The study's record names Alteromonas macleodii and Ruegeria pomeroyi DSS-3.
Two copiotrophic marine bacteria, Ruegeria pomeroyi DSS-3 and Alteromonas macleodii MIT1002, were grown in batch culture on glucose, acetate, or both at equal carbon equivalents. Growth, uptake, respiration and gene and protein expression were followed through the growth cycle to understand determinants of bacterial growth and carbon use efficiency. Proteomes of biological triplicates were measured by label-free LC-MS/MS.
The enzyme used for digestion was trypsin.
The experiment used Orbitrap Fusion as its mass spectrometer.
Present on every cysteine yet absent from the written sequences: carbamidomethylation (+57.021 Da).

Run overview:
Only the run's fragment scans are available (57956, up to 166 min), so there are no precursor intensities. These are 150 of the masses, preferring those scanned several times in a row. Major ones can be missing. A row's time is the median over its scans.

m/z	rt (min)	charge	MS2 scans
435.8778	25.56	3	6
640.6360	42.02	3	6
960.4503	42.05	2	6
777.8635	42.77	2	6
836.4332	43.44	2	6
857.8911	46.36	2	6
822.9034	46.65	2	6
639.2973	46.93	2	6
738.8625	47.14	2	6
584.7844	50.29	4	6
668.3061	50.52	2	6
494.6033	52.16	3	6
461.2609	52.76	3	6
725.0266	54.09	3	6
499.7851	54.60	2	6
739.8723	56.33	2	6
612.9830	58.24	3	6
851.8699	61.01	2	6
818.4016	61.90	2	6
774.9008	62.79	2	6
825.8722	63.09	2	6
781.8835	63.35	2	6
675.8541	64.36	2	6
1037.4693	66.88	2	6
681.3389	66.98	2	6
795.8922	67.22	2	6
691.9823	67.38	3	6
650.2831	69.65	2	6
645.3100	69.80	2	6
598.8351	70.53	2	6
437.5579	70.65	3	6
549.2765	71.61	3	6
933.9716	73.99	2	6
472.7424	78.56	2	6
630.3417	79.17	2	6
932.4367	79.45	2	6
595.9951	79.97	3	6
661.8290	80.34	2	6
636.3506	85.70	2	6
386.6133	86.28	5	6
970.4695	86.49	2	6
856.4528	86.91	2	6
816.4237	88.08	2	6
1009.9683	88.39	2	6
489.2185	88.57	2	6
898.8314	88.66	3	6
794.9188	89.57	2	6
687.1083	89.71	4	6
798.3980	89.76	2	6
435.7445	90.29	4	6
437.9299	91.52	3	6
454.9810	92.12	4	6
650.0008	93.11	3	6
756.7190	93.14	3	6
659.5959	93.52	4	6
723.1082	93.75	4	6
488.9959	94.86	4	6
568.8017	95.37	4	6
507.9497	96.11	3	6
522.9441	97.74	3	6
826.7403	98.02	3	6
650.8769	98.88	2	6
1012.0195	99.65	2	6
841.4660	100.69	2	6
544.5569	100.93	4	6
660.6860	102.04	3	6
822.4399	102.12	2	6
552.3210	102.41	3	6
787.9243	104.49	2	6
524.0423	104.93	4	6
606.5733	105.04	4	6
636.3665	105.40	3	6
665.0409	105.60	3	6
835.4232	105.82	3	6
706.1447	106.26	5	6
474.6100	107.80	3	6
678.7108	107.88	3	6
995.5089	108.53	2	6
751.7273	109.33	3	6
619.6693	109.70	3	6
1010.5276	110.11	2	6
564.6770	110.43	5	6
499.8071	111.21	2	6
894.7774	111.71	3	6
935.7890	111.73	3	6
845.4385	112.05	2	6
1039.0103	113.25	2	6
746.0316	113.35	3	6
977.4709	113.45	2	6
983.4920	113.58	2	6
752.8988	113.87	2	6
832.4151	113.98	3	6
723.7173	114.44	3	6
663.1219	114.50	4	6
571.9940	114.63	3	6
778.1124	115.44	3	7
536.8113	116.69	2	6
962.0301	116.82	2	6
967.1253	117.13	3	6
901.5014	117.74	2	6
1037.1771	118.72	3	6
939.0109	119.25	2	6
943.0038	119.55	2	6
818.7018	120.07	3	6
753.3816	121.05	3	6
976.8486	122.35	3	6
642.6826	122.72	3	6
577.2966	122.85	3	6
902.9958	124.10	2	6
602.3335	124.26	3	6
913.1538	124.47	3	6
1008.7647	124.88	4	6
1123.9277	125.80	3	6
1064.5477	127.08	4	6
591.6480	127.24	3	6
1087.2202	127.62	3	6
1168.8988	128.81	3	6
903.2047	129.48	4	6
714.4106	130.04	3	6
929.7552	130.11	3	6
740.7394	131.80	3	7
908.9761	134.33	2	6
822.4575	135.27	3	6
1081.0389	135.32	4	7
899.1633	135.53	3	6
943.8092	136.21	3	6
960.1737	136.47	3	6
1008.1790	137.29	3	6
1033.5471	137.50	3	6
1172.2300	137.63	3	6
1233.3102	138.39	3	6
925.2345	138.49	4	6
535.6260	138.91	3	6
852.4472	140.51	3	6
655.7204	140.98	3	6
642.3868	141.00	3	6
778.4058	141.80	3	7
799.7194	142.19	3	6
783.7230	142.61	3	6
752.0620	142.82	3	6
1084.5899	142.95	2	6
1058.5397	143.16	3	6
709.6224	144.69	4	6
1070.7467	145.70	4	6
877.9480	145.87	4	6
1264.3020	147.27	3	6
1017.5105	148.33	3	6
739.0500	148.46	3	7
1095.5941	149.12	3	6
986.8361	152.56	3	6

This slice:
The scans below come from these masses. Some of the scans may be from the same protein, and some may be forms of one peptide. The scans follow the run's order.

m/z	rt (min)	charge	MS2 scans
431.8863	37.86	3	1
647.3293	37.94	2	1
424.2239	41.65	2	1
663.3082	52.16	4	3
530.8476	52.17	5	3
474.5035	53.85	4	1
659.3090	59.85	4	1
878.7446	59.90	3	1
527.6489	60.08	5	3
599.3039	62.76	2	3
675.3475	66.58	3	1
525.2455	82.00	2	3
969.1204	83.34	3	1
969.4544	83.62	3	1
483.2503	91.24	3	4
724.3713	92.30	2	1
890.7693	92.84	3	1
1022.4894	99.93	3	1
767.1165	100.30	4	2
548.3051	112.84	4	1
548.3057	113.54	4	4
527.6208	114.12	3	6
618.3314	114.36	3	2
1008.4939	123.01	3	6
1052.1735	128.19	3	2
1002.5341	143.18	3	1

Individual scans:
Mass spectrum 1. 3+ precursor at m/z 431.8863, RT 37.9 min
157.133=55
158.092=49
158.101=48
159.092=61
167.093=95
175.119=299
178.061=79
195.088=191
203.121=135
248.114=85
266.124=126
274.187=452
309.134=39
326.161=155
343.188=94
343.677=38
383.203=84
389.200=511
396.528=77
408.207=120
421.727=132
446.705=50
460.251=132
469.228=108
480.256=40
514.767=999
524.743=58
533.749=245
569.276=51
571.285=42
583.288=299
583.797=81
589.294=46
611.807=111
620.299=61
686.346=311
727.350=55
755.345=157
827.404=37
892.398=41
Peptide candidates:
- AGHWRPEGEVR - high
Source protein: Hydrolase, alpha/beta fold family (SPO1414, Q5LTK0)
Annotated peaks: y1 +R (175.119) | y2 +V (274.187) | y4 +GE (460.251) | y5 +E (589.294) | y6 +P (686.346) | y6++ (343.677) | y7++ +R (421.727) | y8++ +W (514.767) | y9+++ +H (389.200) | y10++ +G (611.807) | y10+++ (408.207) | b3 +AGH (266.124) | y1-NH3 (158.092) | y5-H2O (571.285) | b3-H2O (248.114) | internal GH-CO (167.093) | internal GH (195.088) | internal WR (343.188) | internal RPE (383.203) | W immonium (159.092)

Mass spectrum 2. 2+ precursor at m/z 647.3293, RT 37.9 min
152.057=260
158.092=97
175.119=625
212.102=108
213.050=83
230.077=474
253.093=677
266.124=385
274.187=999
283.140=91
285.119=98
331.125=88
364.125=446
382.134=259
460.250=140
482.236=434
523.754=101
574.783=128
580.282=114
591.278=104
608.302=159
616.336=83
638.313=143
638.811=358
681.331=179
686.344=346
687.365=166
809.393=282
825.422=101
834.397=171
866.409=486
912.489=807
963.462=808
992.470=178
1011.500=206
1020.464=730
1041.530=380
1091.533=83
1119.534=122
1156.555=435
The same neutral mass as scan 1, in a different charge state and at about the same time. The peaks in common include scan 1's b3, y1, y2, y4 and y6.
Peptide candidates:
- AGHWRPEGEVR - fairly high
Source protein: Hydrolase, alpha/beta fold family (SPO1414, Q5LTK0)
Annotated peaks: y1 +R (175.119) | y2 +V (274.187) | y4 +GE (460.250) | y6 +PE (686.344) | b3 +AGH (266.124) | b5 +WR (608.302) | b7 +PE (834.397) | b9 +GE (1020.464) | b10 +V (1119.534) | y1-NH3 (158.092) | y7-NH3 (825.422) | y8-NH3 (1011.500) | y9-NH3++ (574.783) | b5-NH3 (591.278) | a9 (992.470) | a10 (1091.533) | p-NH3++ (638.811)

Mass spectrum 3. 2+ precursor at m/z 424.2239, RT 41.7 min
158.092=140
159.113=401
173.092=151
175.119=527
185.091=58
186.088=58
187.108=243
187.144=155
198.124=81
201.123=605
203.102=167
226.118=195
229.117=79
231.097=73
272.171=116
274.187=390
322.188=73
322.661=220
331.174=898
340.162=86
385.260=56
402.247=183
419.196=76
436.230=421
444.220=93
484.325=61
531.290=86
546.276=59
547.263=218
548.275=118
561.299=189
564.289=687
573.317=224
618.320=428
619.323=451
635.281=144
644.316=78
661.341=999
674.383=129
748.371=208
Peptide candidates:
- VSPQNFR - high
Source protein: DUF4399 domain-containing protein (SPO2877, Q5LPH1)
Annotated peaks: y1 +R (175.119) | y2 +F (322.188) | y3 +N (436.230) | y4 +Q (564.289) | y5 +P (661.341) | y5++ (331.174) | y6 +S (748.371) | b2 +VS (187.108) | y1-NH3 (158.092) | y4-H2O (546.276) | y4-NH3 (547.263) | y5-NH3 (644.316) | y5-NH3++ (322.661) | a2 (159.113) | internal SP (185.091) | internal PQ-CO (198.124) | internal PQ (226.118) | internal PQN (340.162)

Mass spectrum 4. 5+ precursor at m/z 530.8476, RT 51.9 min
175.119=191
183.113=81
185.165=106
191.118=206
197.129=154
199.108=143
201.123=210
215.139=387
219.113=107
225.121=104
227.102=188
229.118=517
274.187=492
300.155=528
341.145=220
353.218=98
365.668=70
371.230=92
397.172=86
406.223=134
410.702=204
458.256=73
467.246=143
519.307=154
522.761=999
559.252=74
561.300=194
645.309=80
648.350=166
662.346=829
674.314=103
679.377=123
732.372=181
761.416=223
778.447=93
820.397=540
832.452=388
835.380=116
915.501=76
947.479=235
Peptide candidates:
- FAPENASAM(+15.99)DHPGEGHAHVYVNGVK - fairly high
Source protein: DUF4399 domain-containing protein (SPO2877, Q5LPH1)
Annotated peaks: y6 (679.377) | y7 +V (778.447) | y8 +H (915.501) | y8++ (458.256) | y14++ (732.372) | y18+++ (645.309) | y19+++ +S (674.314) | b2 +FA (219.113) | b5 +PEN (559.252) | b24+++ (835.380) | y6-NH3 (662.346) | y7-NH3 (761.416) | a2 (191.118) | internal PEN (341.145)
Apparently also in the isolation window: IDAVTTADVR, charge 2, m/z 530.79; its peaks: y1 (175.119) | b2 (229.118) | y2 (274.187) | b3 (300.155) | y5 (561.300) | y8 (832.452) | y9 (947.479)

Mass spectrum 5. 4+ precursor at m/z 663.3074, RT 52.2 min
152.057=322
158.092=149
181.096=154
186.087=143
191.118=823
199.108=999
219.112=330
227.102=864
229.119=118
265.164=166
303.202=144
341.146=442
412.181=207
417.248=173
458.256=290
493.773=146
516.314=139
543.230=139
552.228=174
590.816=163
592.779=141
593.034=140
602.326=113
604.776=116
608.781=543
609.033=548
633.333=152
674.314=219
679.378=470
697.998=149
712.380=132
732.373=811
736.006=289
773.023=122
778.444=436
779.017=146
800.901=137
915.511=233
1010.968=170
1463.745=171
Same neutral mass as scan 4, at another charge and at about the same time. The peaks in common include scan 4's b2, y6, y7, y8, y8++, y14++ and y19+++.
Peptide candidates:
- FAPENASAM(+15.99)DHPGEGHAHVYVNGVK - high
Source protein: DUF4399 domain-containing protein (SPO2877, Q5LPH1)
Annotated peaks: y3 +GVK (303.202) | y4 +N (417.248) | y5 +V (516.314) | y6 +Y (679.378) | y7 +V (778.444) | y8 +H (915.511) | y8++ (458.256) | y9++ +A (493.773) | y11++ +GH (590.816) | y14 +PGE (1463.745) | y14++ (732.373) | y15++ +H (800.901) | y19++ (1010.968) | y19+++ (674.314) | y20+++ +A (697.998) | y21+++ +N (736.006) | y22+++ +E (779.017) | y23++++ +P (608.781) | b2 +FA (219.112) | a2 (191.118) | internal NA-CO (158.092) | internal NA (186.087) | internal PE-CO (199.108) | internal PE (227.102) | internal PEN (341.146) | internal APEN (412.181) | y23++++ isotope (609.033)

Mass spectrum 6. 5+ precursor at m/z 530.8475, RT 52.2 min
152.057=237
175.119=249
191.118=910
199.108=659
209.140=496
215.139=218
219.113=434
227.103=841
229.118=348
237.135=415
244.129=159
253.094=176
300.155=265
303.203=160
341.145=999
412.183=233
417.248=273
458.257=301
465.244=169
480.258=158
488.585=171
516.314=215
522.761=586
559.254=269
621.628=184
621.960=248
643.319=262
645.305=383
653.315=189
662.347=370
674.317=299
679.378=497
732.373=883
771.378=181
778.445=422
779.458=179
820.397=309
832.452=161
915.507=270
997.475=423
Same precursor as scan 4 and at about the same time. Shared peaks include that scan's b5, y6, y7, y8, y8++, y14++, y18+++ and y19+++.
Peptide candidates:
- FAPENASAM(+15.99)DHPGEGHAHVYVNGVK - high
Source protein: DUF4399 domain-containing protein (SPO2877, Q5LPH1)
Annotated peaks: y3 +GVK (303.203) | y4 +N (417.248) | y5 +V (516.314) | y6 +Y (679.378) | y7 +V (778.445) | y8 +H (915.507) | y8++ (458.257) | y14++ (732.373) | y14+++ (488.585) | y17+++ +M(+15.99)DH (621.628) | y18+++ +A (645.305) | y19+++ +S (674.317) | b2 +FA (219.113) | b5 +PEN (559.254) | y6-NH3 (662.347) | a2 (191.118) | internal PE-CO (199.108) | internal HV-CO (209.140) | internal PE (227.103) | internal HV (237.135) | internal DH (253.094) | internal PEN (341.145) | internal APEN (412.183) | y17+++ isotope (621.960)

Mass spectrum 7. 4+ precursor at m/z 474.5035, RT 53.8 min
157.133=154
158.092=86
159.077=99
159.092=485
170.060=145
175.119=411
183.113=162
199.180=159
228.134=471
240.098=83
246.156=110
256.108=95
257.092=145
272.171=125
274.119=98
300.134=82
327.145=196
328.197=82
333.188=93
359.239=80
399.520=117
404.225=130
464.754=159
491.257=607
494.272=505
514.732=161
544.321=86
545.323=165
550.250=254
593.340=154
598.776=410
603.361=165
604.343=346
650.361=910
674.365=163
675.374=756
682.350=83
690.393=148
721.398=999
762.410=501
Peptide candidates:
- ALAIHPHHEEVTSALNR - low
- QYVFPGGMLLSDQVIAR picked at isotope +1 - very low
Source protein: TPR domain protein (SPO1416, Q5LTJ8), if the peptide is right
Annotated peaks for the leading candidate: y1 +R (175.119) | b6 (603.361) | y1-NH3 (158.092) | a2 (157.133)
Apparently also in the isolation window: AGVAGVGYVR, charge 2, m/z 474.77; its peaks: b3 (228.134) | y4 (494.272) | y5 (593.340) | y6 (650.361) | y7 (721.398)

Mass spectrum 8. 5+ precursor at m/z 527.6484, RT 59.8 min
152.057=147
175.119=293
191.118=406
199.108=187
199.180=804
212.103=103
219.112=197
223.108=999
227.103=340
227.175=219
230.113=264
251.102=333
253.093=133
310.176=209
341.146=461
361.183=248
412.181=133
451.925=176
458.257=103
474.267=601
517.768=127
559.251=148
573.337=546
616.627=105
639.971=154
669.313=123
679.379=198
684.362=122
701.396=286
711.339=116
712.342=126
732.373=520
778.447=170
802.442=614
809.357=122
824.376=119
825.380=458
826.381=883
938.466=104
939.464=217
Relative to scan 5, this peptide measures about 15.99 Da lighter. Recurring here: scan 5's b2, y6, y7, y8++ and y14++.
Peptide candidates:
- FAPENASAMDHPGEGHAHVYVNGVK - fairly high
Source protein: DUF4399 domain-containing protein (SPO2877, Q5LPH1)
Annotated peaks: y6 (679.379) | y7 +V (778.447) | y8++ +H (458.257) | y14++ (732.373) | y18+++ (639.971) | b2 +FA (219.112) | b5 +PEN (559.251) | a2 (191.118)
Apparently also in the isolation window: SYTQVLADR, charge 2, m/z 526.77; its peaks: y1 (175.119) | b2 (251.102) | y3 (361.183) | y4 (474.267) | y5 (573.337) | y6 (701.396) | y7 (802.442)

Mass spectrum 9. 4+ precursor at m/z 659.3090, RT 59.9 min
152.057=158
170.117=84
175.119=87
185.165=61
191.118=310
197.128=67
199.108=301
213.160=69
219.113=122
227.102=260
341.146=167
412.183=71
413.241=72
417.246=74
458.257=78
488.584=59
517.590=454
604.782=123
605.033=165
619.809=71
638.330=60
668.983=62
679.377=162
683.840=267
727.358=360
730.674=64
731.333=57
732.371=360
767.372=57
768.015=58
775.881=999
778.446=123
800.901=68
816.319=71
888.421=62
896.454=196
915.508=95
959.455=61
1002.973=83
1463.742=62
The same neutral mass as scan 8, in a different charge state and at about the same time. Recurring here: scan 8's b2, y6, y7, y8++ and y14++.
Peptide candidates:
- FAPENASAMDHPGEGHAHVYVNGVK - fairly high
Source protein: DUF4399 domain-containing protein (SPO2877, Q5LPH1)
Annotated peaks: y4 (417.246) | y6 +YV (679.377) | y7 +V (778.446) | y8 +H (915.508) | y8++ (458.257) | y13++ (683.840) | y14 +P (1463.742) | y14++ (732.371) | y14+++ (488.584) | y15++ +H (800.901) | y18++ +AMD (959.455) | y19++ +S (1002.973) | y19+++ (668.983) | y21+++ +NA (730.674) | y23++++ +PE (604.782) | b2 +FA (219.113) | a2 (191.118) | internal PEN (341.146) | internal APEN (412.183) | y23++++ isotope (605.033)

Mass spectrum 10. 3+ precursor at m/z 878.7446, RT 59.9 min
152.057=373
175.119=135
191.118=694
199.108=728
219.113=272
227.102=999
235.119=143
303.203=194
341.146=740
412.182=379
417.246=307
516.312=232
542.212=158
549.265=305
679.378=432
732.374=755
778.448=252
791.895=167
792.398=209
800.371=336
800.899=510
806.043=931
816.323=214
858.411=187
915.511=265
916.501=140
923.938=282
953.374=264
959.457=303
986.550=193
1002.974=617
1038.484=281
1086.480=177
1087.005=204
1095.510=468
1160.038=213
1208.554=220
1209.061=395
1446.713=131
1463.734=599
The same neutral mass as scan 9, in a different charge state and at about the same time. Shared peaks include that scan's y6, y7, y8, y14, y14++, y15++, y18++ and y19++.
Peptide candidates:
- FAPENASAMDHPGEGHAHVYVNGVK - high
Source protein: DUF4399 domain-containing protein (SPO2877, Q5LPH1)
Annotated peaks: y3 +GVK (303.203) | y4 +N (417.246) | y5 +V (516.312) | y6 +Y (679.378) | y7 +V (778.448) | y8 +H (915.511) | y9 +A (986.550) | y14 (1463.734) | y14++ (732.374) | y15++ +H (800.899) | y16++ +D (858.411) | y17++ +M (923.938) | y18++ +A (959.457) | y19++ +S (1002.974) | y20++ +A (1038.484) | y21++ +N (1095.510) | y22++ +E (1160.038) | y23++ +P (1208.554) | y23+++ (806.043) | b2 +FA (219.113) | y14-NH3 (1446.713) | y15-H2O++ (791.895) | y15-NH3++ (792.398) | y21-NH3++ (1087.005) | b16-NH3++ (816.323) | a2 (191.118) | internal PE-CO (199.108) | internal PE (227.102) | internal HP (235.119) | internal PEN (341.146) | internal APEN (412.182) | y23++ isotope (1209.061)

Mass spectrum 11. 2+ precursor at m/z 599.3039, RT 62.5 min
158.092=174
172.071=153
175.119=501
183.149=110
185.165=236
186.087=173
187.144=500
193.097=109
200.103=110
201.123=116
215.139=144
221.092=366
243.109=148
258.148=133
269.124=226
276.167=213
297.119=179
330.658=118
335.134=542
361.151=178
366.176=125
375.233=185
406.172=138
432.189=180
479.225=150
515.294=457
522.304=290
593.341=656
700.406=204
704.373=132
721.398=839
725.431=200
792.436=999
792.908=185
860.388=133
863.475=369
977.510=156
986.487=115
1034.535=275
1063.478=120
Peptide candidates:
- YGNAAQAFVTR - high
Source protein: Hydrolase, alpha/beta fold family (SPO1414, Q5LTK0)
Annotated peaks: y1 +R (175.119) | y2 +T (276.167) | y3 +V (375.233) | y4 +F (522.304) | y5 +A (593.341) | y6 +Q (721.398) | y7 +A (792.436) | y8 +A (863.475) | y9 +N (977.510) | y10 +G (1034.535) | b2 +YG (221.092) | b3 +N (335.134) | b4 +A (406.172) | y1-NH3 (158.092) | y6-NH3 (704.373) | a2 (193.097) | internal GN (172.071) | internal NA (186.087) | internal AQ (200.103) | internal VT (201.123) | internal GNA (243.109)

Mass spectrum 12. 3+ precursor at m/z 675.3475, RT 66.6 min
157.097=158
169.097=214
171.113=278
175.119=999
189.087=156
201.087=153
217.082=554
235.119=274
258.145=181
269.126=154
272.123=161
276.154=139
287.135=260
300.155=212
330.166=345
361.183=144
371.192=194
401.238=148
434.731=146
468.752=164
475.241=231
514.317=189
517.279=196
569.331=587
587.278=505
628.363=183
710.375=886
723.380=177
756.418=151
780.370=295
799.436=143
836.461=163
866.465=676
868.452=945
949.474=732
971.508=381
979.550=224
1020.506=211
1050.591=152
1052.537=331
Peptide candidates: unknown

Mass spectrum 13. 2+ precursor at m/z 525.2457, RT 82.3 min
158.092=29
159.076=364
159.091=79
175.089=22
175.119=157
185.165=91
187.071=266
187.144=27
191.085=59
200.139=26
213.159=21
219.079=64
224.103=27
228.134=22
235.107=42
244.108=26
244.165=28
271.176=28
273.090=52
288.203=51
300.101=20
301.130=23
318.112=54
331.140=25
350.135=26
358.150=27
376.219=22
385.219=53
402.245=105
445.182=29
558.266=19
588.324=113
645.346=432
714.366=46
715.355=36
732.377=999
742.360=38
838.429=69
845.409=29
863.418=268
Peptide candidates:
- DAMSGWNLR - high
Source protein: DUF4399 domain-containing protein (SPO2877, Q5LPH1)
Annotated peaks: y1 +R (175.119) | y2 +L (288.203) | y3 +N (402.245) | y4 +W (588.324) | y5 +G (645.346) | y6 +S (732.377) | y7 +M (863.418) | b2 +DA (187.071) | b3 +M (318.112) | y1-NH3 (158.092) | y2-NH3 (271.176) | y3-NH3 (385.219) | y6-H2O (714.366) | y6-NH3 (715.355) | y7-H2O (845.409) | b3-H2O (300.101) | a2 (159.076) | internal MS-CO (191.085) | internal NL-CO (200.139) | internal MS (219.079) | internal NL (228.134) | internal GW (244.108) | internal WN (301.130) | internal SGW (331.140) | internal GWN (358.150) | internal SGWN (445.182) | W immonium (159.091)

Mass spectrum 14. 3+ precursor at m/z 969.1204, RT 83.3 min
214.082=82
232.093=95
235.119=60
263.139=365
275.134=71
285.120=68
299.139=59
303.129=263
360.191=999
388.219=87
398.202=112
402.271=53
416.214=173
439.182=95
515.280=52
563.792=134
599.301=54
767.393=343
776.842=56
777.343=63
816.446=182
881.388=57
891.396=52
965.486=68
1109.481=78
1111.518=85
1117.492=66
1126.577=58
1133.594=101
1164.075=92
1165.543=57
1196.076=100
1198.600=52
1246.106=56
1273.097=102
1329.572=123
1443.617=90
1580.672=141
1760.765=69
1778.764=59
Peptide candidates:
- YYGYTSRPEPDNHPTPPEDLSKPPF picked at isotope +1 - fairly high
Source protein: Uncharacterized protein (SPO1044a, V5UYW2)
Annotated peaks: y2 +PF (263.139) | y3 +P (360.191) | y10 (1126.577) | y10++ (563.792) | b7 (891.396) | b9 +PE (1117.492) | b11 +PD (1329.572) | b12 +N (1443.617) | b13 +H (1580.672) | b15 +PT (1778.764) | b15-H2O (1760.765) | a2 (299.139) | internal HP (235.119) | internal PEPD (439.182)

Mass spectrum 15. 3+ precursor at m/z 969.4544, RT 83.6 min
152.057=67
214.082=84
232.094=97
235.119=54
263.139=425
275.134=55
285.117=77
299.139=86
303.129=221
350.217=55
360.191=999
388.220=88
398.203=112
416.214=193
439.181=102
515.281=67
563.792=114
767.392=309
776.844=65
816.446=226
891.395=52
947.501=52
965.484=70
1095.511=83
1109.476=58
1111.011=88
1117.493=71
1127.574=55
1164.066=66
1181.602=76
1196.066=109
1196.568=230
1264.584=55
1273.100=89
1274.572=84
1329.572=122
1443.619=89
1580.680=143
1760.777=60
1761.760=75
Peptide candidates:
- YYGYTSRPEPDNHPTPPEDLSKPPF picked at isotope +2 - fairly high
Source protein: Uncharacterized protein (SPO1044a, V5UYW2)
Annotated peaks: y2 +PF (263.139) | y3 +P (360.191) | y10++ (563.792) | b7 (891.395) | b9 +PE (1117.493) | b11 +PD (1329.572) | b12 +N (1443.619) | b13 +H (1580.680) | b15-H2O (1760.777) | b15-NH3 (1761.760) | a2 (299.139) | internal HP (235.119) | internal PEPD (439.181)

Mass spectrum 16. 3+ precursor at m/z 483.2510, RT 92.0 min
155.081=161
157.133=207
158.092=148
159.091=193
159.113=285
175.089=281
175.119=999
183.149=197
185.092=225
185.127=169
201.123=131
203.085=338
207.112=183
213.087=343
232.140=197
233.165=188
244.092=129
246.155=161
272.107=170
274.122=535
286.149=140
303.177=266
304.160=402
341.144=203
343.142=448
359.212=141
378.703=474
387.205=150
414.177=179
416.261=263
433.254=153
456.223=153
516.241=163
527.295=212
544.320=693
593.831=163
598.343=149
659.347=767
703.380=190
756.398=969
Peptide candidates:
- MAALFSAPDQLQR - high
Source protein: Hydrolase, alpha/beta fold family (SPO1414, Q5LTK0)
Annotated peaks: y1 +R (175.119) | y2 +Q (303.177) | y3 +L (416.261) | y4 +Q (544.320) | y5 +D (659.347) | y6 +P (756.398) | y6++ (378.703) | b2 +MA (203.085) | b3 +A (274.122) | b4 +L (387.205) | y1-NH3 (158.092) | y2-NH3 (286.149) | y4-NH3 (527.295) | a2 (175.089) | a4 (359.212) | internal AL-CO (157.133) | internal PD-CO (185.092) | internal AL (185.127) | internal PD (213.087) | internal DQ (244.092) | internal PDQ (341.144)

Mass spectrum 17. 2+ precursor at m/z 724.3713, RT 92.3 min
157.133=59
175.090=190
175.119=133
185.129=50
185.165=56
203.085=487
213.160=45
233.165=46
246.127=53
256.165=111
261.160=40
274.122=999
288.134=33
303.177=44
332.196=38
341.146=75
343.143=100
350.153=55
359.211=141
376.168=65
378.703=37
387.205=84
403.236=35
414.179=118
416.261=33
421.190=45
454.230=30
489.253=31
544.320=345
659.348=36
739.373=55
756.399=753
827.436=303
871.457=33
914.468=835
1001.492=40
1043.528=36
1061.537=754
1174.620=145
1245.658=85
Same neutral mass as scan 16, in a different charge state and at about the same time. The peaks in common include that scan's b4, y1, y2, y3, y4, y5, y6 and y6++.
Peptide candidates:
- MAALFSAPDQLQR - high
Source protein: Hydrolase, alpha/beta fold family (SPO1414, Q5LTK0)
Annotated peaks: y1 +R (175.119) | y2 +Q (303.177) | y3 +L (416.261) | y4 +Q (544.320) | y5 +D (659.348) | y6 +P (756.399) | y6++ (378.703) | y7 +A (827.436) | y8 +S (914.468) | y9 +F (1061.537) | y10 +L (1174.620) | y11 +A (1245.658) | b2 +MA (203.085) | b3 +A (274.122) | b4 +L (387.205) | y6-NH3 (739.373) | y9-H2O (1043.528) | a2 (175.090) | a3 (246.127) | a4 (359.211) | internal AL-CO (157.133) | internal AL (185.129) | internal LF-CO (233.165) | internal AAL (256.165) | internal LF (261.160) | internal ALF (332.196) | internal PDQ (341.146) | internal AALF (403.236) | internal PDQL (454.230)

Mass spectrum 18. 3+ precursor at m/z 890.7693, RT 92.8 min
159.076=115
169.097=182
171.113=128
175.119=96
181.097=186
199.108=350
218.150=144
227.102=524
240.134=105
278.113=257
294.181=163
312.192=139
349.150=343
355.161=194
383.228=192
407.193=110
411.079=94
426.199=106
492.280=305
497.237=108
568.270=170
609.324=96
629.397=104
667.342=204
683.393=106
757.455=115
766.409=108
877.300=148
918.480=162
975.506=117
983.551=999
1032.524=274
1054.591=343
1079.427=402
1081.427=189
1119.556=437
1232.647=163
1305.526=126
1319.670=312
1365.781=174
Peptide candidates: unknown

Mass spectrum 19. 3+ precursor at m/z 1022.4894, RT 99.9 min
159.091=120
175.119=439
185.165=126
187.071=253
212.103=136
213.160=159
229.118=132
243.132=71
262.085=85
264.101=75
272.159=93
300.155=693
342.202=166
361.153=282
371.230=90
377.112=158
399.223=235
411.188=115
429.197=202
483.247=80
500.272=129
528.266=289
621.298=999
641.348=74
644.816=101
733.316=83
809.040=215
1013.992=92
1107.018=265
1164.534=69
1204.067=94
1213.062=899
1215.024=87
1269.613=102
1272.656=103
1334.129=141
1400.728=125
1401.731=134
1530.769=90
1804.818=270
Peptide candidates:
- GELVEIPDGEHEVLMEAPEVRDPAYDR - fairly high
Source protein: Hydrolase, alpha/beta fold family (SPO1414, Q5LTK0)
Annotated peaks: y1 +R (175.119) | y5 (621.298) | y11++ (644.816) | y17++ (1013.992) | y19++ +GE (1107.018) | y20++ +D (1164.534) | y21++ +P (1213.062) | y22++ +I (1269.613) | y23++ +E (1334.129) | b2 +GE (187.071) | b3 +L (300.155) | b4 +V (399.223) | b5 +E (528.266) | b6 +I (641.348) | a3 (272.159) | a4 (371.230) | a5 (500.272) | internal LV-CO (185.165) | internal LV (213.160) | internal VE (229.118) | internal EL (243.132) | internal ELV (342.202)

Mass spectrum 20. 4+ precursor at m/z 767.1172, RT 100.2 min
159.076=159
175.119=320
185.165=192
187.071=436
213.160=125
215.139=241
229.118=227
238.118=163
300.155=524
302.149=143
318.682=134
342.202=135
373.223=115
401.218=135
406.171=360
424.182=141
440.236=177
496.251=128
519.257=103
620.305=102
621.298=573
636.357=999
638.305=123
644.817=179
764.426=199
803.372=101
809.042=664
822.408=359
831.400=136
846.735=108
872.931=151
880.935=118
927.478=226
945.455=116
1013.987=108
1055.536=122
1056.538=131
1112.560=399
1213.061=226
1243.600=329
The same neutral mass as scan 19, in a different charge state and at about the same time. Shared peaks include scan 19's b2, b3, y1, y5, y11++, y17++ and y21++.
Peptide candidates:
- GELVEIPDGEHEVLMEAPEVRDPAYDR - fairly high
Source protein: Hydrolase, alpha/beta fold family (SPO1414, Q5LTK0)
Annotated peaks: y1 +R (175.119) | y5 (621.298) | y8++ +VRD (496.251) | y11++ +APE (644.817) | y14++ +LME (831.400) | y15++ +V (880.935) | y16++ +E (945.455) | y17++ +H (1013.987) | y21++ (1213.061) | y21+++ (809.042) | y22+++ +I (846.735) | b2 +GE (187.071) | b3 +L (300.155) | y5-H2O++ (302.149) | a2 (159.076) | internal LV-CO (185.165) | internal LV (213.160) | internal VE (229.118) | internal ELV (342.202)
Apparently also in the isolation window: EGPGTLTPFGVMGGAYQPVGHAR, charge 3, m/z 767.05; its peaks: y4 (440.236) | y6 (636.357) | y8 (927.478) | y10 (1055.536) | b11 (1056.538) | y11 (1112.560) | y12 (1243.600)

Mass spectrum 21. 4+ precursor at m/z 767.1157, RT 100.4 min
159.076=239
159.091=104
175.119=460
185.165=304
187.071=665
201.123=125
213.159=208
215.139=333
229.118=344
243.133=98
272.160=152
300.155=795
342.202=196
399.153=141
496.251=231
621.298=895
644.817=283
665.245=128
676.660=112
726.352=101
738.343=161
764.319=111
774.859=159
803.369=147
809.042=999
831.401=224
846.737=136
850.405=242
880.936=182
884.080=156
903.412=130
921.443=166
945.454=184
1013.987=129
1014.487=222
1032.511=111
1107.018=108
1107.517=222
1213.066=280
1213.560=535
Same precursor as scan 20 and at about the same time. Shared peaks include that scan's y11++, y14++, y15++, y16++, y17++, y21++, y21+++ and y22+++.
Peptide candidates:
- GELVEIPDGEHEVLMEAPEVRDPAYDR - high
Source protein: Hydrolase, alpha/beta fold family (SPO1414, Q5LTK0)
Annotated peaks: y1 +R (175.119) | y5 (621.298) | y8++ +VRD (496.251) | y11++ +APE (644.817) | y13++ +ME (774.859) | y14++ +L (831.401) | y15++ +V (880.936) | y16++ +E (945.454) | y17++ +H (1013.987) | y19++ +GE (1107.018) | y19+++ (738.343) | y21++ +PD (1213.066) | y21+++ (809.042) | y22+++ +I (846.737) | b2 +GE (187.071) | b3 +L (300.155) | a2 (159.076) | a3 (272.160) | internal LV-CO (185.165) | internal VE-CO (201.123) | internal LV (213.159) | internal EL-CO (215.139) | internal VE (229.118) | internal EL (243.133) | internal ELV (342.202) | internal PDGE (399.153) | y17++ isotope (1014.487) | y19++ isotope (1107.517) | y21++ isotope (1213.560)

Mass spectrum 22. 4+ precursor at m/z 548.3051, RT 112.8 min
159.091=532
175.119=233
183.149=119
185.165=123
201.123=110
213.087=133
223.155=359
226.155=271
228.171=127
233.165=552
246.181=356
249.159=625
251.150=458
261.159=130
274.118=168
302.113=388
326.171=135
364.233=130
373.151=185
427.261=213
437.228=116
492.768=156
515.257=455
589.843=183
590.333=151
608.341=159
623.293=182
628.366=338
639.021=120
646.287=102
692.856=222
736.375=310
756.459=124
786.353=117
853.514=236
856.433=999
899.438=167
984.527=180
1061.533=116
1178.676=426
Peptide candidates:
- LYGEWLHIPDLPKGPVEVK - fairly high
Source protein: DUF4399 domain-containing protein (SPO2877, Q5LPH1)
Annotated peaks: y2 +VK (246.181) | y6 (628.366) | y7 +K (756.459) | y8 +P (853.514) | y8++ (427.261) | y11 +PDL (1178.676) | y11++ (589.843) | b7 (899.438) | y2-H2O (228.171) | a2 (249.159) | internal IPD (326.171) | internal LHI (364.233) | internal GEW (373.151) | internal WLH (437.228) | internal PDLPKG (608.341) | W immonium (159.091)

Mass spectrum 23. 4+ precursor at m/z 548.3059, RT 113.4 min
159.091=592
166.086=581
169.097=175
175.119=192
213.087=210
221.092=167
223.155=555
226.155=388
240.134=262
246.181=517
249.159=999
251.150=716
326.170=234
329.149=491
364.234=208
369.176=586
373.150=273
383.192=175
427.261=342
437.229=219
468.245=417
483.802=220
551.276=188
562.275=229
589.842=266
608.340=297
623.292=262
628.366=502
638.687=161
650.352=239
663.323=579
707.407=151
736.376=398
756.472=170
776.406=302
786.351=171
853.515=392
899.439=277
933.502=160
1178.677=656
Same precursor as scan 22. Recurring here: that scan's b7, y2, y6, y8, y8++, y11 and y11++.
Peptide candidates:
- LYGEWLHIPDLPKGPVEVK - fairly high
Source protein: DUF4399 domain-containing protein (SPO2877, Q5LPH1)
Annotated peaks: y2 +VK (246.181) | y6 (628.366) | y8 +PK (853.515) | y8++ (427.261) | y9++ +L (483.802) | y11 +PD (1178.677) | y11++ (589.842) | y17+++ (638.687) | b7 (899.439) | a2 (249.159) | internal IPD (326.170) | internal LHI (364.234) | internal GEW (373.150) | internal GPVE (383.192) | internal WLH (437.229) | internal PDLPKG (608.340) | W immonium (159.091)

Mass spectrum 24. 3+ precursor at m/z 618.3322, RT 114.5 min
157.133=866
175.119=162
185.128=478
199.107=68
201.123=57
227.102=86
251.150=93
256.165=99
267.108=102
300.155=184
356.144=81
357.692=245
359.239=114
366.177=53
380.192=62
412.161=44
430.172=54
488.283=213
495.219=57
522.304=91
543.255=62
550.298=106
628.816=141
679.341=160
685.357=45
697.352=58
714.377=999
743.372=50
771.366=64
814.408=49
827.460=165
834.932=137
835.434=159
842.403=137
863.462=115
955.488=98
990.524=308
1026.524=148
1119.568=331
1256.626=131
Peptide candidates:
- ALALDLHEYIPEELAR - high
Source protein: Uncharacterized protein (SPO1044a, V5UYW2)
Annotated peaks: y1 +R (175.119) | y3 +LA (359.239) | y4 +E (488.283) | y6 +PE (714.377) | y6++ (357.692) | y7 +I (827.460) | y8 +Y (990.524) | y9 +E (1119.568) | y10 +H (1256.626) | y10++ (628.816) | y11++ +L (685.357) | y14++ +ALD (834.932) | b2 +AL (185.128) | b3 +A (256.165) | b8 (863.462) | b9 +Y (1026.524) | y6-NH3 (697.352) | a2 (157.133) | internal PE-CO (199.107) | internal PE (227.102) | internal LH (251.150) | internal HE (267.108) | internal ALD (300.155) | internal PEE (356.144) | internal DLH (366.177) | internal LHE (380.192) | internal HEY-H2O (412.161) | internal HEY (430.172) | internal DLHE (495.219) | internal LHEY (543.255) | y14++ isotope (835.434)

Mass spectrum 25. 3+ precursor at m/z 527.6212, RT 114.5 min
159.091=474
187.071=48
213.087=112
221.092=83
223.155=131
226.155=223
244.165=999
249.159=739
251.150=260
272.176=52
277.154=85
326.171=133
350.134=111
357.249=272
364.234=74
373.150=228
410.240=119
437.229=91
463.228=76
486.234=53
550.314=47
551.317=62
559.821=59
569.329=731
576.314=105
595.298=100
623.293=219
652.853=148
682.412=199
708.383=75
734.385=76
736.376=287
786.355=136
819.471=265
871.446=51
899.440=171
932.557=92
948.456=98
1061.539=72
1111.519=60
Against scan 22, this peptide measures about 609.35 Da lighter. Recurring here: that scan's b7. Shifted by that mass: that scan's y8 to 244.165 (y2 here), y11 to 569.329 (y5 here).
Peptide candidates:
- LYGEWLHIPDLPK - high
Source protein: DUF4399 domain-containing protein (SPO2877, Q5LPH1)
Annotated peaks: y2 +PK (244.165) | y3 +L (357.249) | y5 +PD (569.329) | y6 +I (682.412) | y7 +H (819.471) | y7++ (410.240) | y8 +L (932.557) | y9++ +W (559.821) | y11++ +GE (652.853) | y12++ +Y (734.385) | b2 +LY (277.154) | b7 (899.440) | y2-H2O (226.155) | y5-H2O (551.317) | a2 (249.159) | a7 (871.446) | internal GE (187.071) | internal PD (213.087) | internal YG (221.092) | internal LH-CO (223.155) | internal LH (251.150) | internal IPD (326.171) | internal YGE (350.134) | internal LHI (364.234) | internal GEW (373.150) | internal WLH (437.229) | internal HIPD (463.228) | internal GEWL (486.234) | internal WLHI (550.314) | W immonium (159.091)

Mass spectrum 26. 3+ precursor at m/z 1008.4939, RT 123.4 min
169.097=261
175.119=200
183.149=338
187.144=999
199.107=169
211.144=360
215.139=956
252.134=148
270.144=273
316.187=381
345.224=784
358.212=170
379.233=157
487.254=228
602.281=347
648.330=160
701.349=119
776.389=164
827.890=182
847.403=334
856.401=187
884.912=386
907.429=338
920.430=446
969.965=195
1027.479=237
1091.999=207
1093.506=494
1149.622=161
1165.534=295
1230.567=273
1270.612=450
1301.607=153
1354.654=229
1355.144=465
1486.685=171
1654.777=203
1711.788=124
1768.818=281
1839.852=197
Peptide candidates:
- TLTPAPLFEDVAGGPAGGAAHWMQTSDGLR - high
Source protein: Hydrolase, alpha/beta fold family (SPO1414, Q5LTK0)
Annotated peaks: y1 +R (175.119) | y3 +GL (345.224) | y6 +TSD (648.330) | y7 +Q (776.389) | y8 +M (907.429) | y9 +W (1093.506) | y10 +H (1230.567) | y11 +A (1301.607) | y14 +GGA (1486.685) | y16 +PA (1654.777) | y16++ (827.890) | y17 +G (1711.788) | y17++ (856.401) | y18 +G (1768.818) | y18++ (884.912) | y19 +A (1839.852) | y19++ (920.430) | y20++ +V (969.965) | y21++ +D (1027.479) | y22++ +E (1091.999) | y23++ +F (1165.534) | y25++ +PL (1270.612) | y27++ +PA (1354.654) | b2 +TL (215.139) | b3 +T (316.187) | y17-H2O++ (847.403) | a2 (187.144) | internal PA (169.097) | internal PL-CO (183.149) | internal TP (199.107) | internal PL (211.144) | internal TPA-H2O (252.134) | internal TPA (270.144) | internal PLF (358.212) | internal PAPL (379.233) | internal PLFE (487.254) | internal PLFED (602.281) | internal PLFEDV (701.349) | y27++ isotope (1355.144)

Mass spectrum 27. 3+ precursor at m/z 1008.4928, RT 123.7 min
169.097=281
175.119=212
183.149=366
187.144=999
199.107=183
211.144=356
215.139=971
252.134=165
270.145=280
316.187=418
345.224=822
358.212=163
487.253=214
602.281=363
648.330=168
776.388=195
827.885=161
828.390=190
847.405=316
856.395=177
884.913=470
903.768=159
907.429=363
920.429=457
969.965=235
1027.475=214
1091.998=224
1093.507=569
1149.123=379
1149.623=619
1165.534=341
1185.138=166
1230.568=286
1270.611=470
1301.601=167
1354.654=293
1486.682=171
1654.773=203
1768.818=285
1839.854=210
The same precursor as scan 26 and at about the same time. Shared peaks include scan 26's y19, y19++, y20++, y21++, y22++, y23++, y25++ and y27++.
Peptide candidates:
- TLTPAPLFEDVAGGPAGGAAHWMQTSDGLR - high
Source protein: Hydrolase, alpha/beta fold family (SPO1414, Q5LTK0)
Annotated peaks: y1 +R (175.119) | y3 +GL (345.224) | y6 +TSD (648.330) | y7 +Q (776.388) | y8 +M (907.429) | y9 +W (1093.507) | y10 +H (1230.568) | y11 +A (1301.601) | y14 +GGA (1486.682) | y16 +PA (1654.773) | y16++ (827.885) | y17++ +G (856.395) | y18 +G (1768.818) | y18++ (884.913) | y19 +A (1839.854) | y19++ (920.429) | y20++ +V (969.965) | y21++ +D (1027.475) | y22++ +E (1091.998) | y23++ +F (1165.534) | y25++ +PL (1270.611) | y27++ +PA (1354.654) | b2 +TL (215.139) | b3 +T (316.187) | a2 (187.144) | internal PA (169.097) | internal PL-CO (183.149) | internal TP (199.107) | internal PL (211.144) | internal TPA-H2O (252.134) | internal TPA (270.145) | internal PLF (358.212) | internal PLFE (487.253) | internal PLFED (602.281) | y16++ isotope (828.390)

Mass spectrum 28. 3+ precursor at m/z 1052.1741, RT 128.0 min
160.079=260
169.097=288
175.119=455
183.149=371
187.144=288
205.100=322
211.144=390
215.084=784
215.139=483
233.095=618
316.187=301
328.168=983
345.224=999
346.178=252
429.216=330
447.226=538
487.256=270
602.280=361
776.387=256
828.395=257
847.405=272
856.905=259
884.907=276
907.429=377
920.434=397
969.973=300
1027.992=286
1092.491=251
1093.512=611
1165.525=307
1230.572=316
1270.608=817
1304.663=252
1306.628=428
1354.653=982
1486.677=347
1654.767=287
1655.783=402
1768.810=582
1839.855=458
Compared with scan 26, the neutral mass is about 131.04 Da heavier. The peaks in common include scan 26's y18, y18++, y19, y19++, y20++, y23++, y25++ and y27++. Moved by the same mass: scan 26's b2 to 346.178 (b3 here), b3 to 447.226 (b4 here).
Peptide candidates:
- MTLTPAPLFEDVAGGPAGGAAHWMQTSDGLR - high
Source protein: Hydrolase, alpha/beta fold family (SPO1414, Q5LTK0)
Annotated peaks: y1 +R (175.119) | y3 +GL (345.224) | y7 (776.387) | y8 +M (907.429) | y9 +W (1093.512) | y10 +H (1230.572) | y14 (1486.677) | y16 +PA (1654.767) | y18 +GG (1768.810) | y18++ (884.907) | y19 +A (1839.855) | y19++ (920.434) | y20++ +V (969.973) | y23++ +FED (1165.525) | y25++ +PL (1270.608) | y27++ +PA (1354.653) | b2 +MT (233.095) | b3 +L (346.178) | b4 +T (447.226) | y17-H2O++ (847.405) | b2-H2O (215.084) | b3-H2O (328.168) | b4-H2O (429.216) | a2 (205.100) | internal PA (169.097) | internal PL-CO (183.149) | internal TL-CO (187.144) | internal PL (211.144) | internal TL (215.139) | internal TLT (316.187) | internal PLFE (487.256) | internal PLFED (602.280) | y16 isotope (1655.783)

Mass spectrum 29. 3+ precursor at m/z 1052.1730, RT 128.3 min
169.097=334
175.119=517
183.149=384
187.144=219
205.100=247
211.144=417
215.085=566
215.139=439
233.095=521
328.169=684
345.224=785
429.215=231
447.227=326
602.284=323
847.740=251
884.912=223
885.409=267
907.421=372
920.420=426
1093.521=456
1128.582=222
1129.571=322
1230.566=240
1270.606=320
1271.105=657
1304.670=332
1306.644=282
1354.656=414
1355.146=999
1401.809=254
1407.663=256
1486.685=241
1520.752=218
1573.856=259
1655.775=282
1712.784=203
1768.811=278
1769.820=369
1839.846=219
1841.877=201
The same precursor as scan 28 and at about the same time. Shared peaks include scan 28's y10, y14, y18, y18++, y19, y19++, y25++ and y27++.
Peptide candidates:
- MTLTPAPLFEDVAGGPAGGAAHWMQTSDGLR - fairly high
Source protein: Hydrolase, alpha/beta fold family (SPO1414, Q5LTK0)
Annotated peaks: y1 +R (175.119) | y3 +GL (345.224) | y8 (907.421) | y9 +W (1093.521) | y10 +H (1230.566) | y14 (1486.685) | y18 (1768.811) | y18++ (884.912) | y19 +A (1839.846) | y19++ (920.420) | y25++ (1270.606) | y27++ +PA (1354.656) | b2 +MT (233.095) | b4 +LT (447.227) | b2-H2O (215.085) | b3-H2O (328.169) | b4-H2O (429.215) | a2 (205.100) | internal PA (169.097) | internal PL-CO (183.149) | internal TL-CO (187.144) | internal PL (211.144) | internal TL (215.139) | internal PLFED (602.284) | y18++ isotope (885.409) | y25++ isotope (1271.105) | y18 isotope (1769.820)

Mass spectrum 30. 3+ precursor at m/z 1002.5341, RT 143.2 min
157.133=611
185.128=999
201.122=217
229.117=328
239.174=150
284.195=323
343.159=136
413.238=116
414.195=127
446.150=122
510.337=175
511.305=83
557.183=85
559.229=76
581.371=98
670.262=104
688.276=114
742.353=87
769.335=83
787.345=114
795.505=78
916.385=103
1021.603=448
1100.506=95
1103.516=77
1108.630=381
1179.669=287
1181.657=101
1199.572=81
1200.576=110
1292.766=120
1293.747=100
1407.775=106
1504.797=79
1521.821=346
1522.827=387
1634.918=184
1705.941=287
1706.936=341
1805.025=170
Peptide candidates: not identified
Seems to contain ions of: ALVESGADDIEVVAINDLASPETLAHLLK, charge 3, m/z 1001.86; its peaks: b2 (185.128) | b3 (284.195) | b4 (413.238) | y4 (510.337) | y7 (795.505) | y9 (1021.603) | b11 (1100.506) | y10 (1108.630) | y11 (1179.669) | b12 (1199.572) | y12 (1292.766) | y14 (1521.821) | y15 (1634.918) | y16 (1705.941) | y17 (1805.025)

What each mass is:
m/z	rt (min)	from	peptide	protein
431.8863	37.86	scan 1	AGHWRPEGEVR	Hydrolase, alpha/beta fold family (Q5LTK0)
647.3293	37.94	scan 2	AGHWRPEGEVR	Hydrolase, alpha/beta fold family (Q5LTK0)
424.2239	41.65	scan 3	VSPQNFR	DUF4399 domain-containing protein (Q5LPH1)
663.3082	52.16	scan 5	FAPENASAM(+15.99)DHPGEGHAHVYVNGVK	DUF4399 domain-containing protein (Q5LPH1)
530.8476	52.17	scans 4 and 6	FAPENASAM(+15.99)DHPGEGHAHVYVNGVK	DUF4399 domain-containing protein (Q5LPH1)
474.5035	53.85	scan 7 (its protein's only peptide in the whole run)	ALAIHPHHEEVTSALNR (uncertain)	TPR domain protein (Q5LTJ8), if the peptide is right (rests on one peptide)
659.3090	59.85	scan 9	FAPENASAMDHPGEGHAHVYVNGVK	DUF4399 domain-containing protein (Q5LPH1)
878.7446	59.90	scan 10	FAPENASAMDHPGEGHAHVYVNGVK	DUF4399 domain-containing protein (Q5LPH1)
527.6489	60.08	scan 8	FAPENASAMDHPGEGHAHVYVNGVK	DUF4399 domain-containing protein (Q5LPH1)
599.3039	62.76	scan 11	YGNAAQAFVTR	Hydrolase, alpha/beta fold family (Q5LTK0)
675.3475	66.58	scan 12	unlabelled	-
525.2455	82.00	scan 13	DAMSGWNLR	DUF4399 domain-containing protein (Q5LPH1)
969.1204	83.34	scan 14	YYGYTSRPEPDNHPTPPEDLSKPPF picked at isotope +1	Uncharacterized protein (V5UYW2)
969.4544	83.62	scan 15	YYGYTSRPEPDNHPTPPEDLSKPPF picked at isotope +2	Uncharacterized protein (V5UYW2)
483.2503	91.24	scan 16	MAALFSAPDQLQR	Hydrolase, alpha/beta fold family (Q5LTK0)
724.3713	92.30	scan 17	MAALFSAPDQLQR	Hydrolase, alpha/beta fold family (Q5LTK0)
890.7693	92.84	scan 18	unlabelled	-
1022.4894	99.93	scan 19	GELVEIPDGEHEVLMEAPEVRDPAYDR	Hydrolase, alpha/beta fold family (Q5LTK0)
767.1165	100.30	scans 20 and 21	GELVEIPDGEHEVLMEAPEVRDPAYDR	Hydrolase, alpha/beta fold family (Q5LTK0)
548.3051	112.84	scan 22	LYGEWLHIPDLPKGPVEVK	DUF4399 domain-containing protein (Q5LPH1)
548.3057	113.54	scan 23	LYGEWLHIPDLPKGPVEVK	DUF4399 domain-containing protein (Q5LPH1)
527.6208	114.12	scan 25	LYGEWLHIPDLPK	DUF4399 domain-containing protein (Q5LPH1)
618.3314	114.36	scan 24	ALALDLHEYIPEELAR	Uncharacterized protein (V5UYW2)
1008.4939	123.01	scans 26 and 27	TLTPAPLFEDVAGGPAGGAAHWMQTSDGLR	Hydrolase, alpha/beta fold family (Q5LTK0)
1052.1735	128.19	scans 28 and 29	MTLTPAPLFEDVAGGPAGGAAHWMQTSDGLR	Hydrolase, alpha/beta fold family (Q5LTK0)
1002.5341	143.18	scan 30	unlabelled	-

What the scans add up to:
- Scans 1, 2, 11, 16, 17, 19, 20, 21, 26, 27, 28 and 29: 6 peptides of Hydrolase, alpha/beta fold family (SPO1414, Q5LTK0). These scans cover residues 1-31, 34-44, 60-70 and 279-318 of its 320 residues.
- Scans 3, 4, 5, 6, 8, 9, 10, 13, 22, 23 and 25: 5 peptides of DUF4399 domain-containing protein (SPO2877, Q5LPH1). These scans cover residues 75-115 and 119-137 of its 164 residues.
- Scans 14, 15 and 24: 2 peptides of Uncharacterized protein (SPO1044a, V5UYW2). These scans cover residues 79-119 of its 119 residues.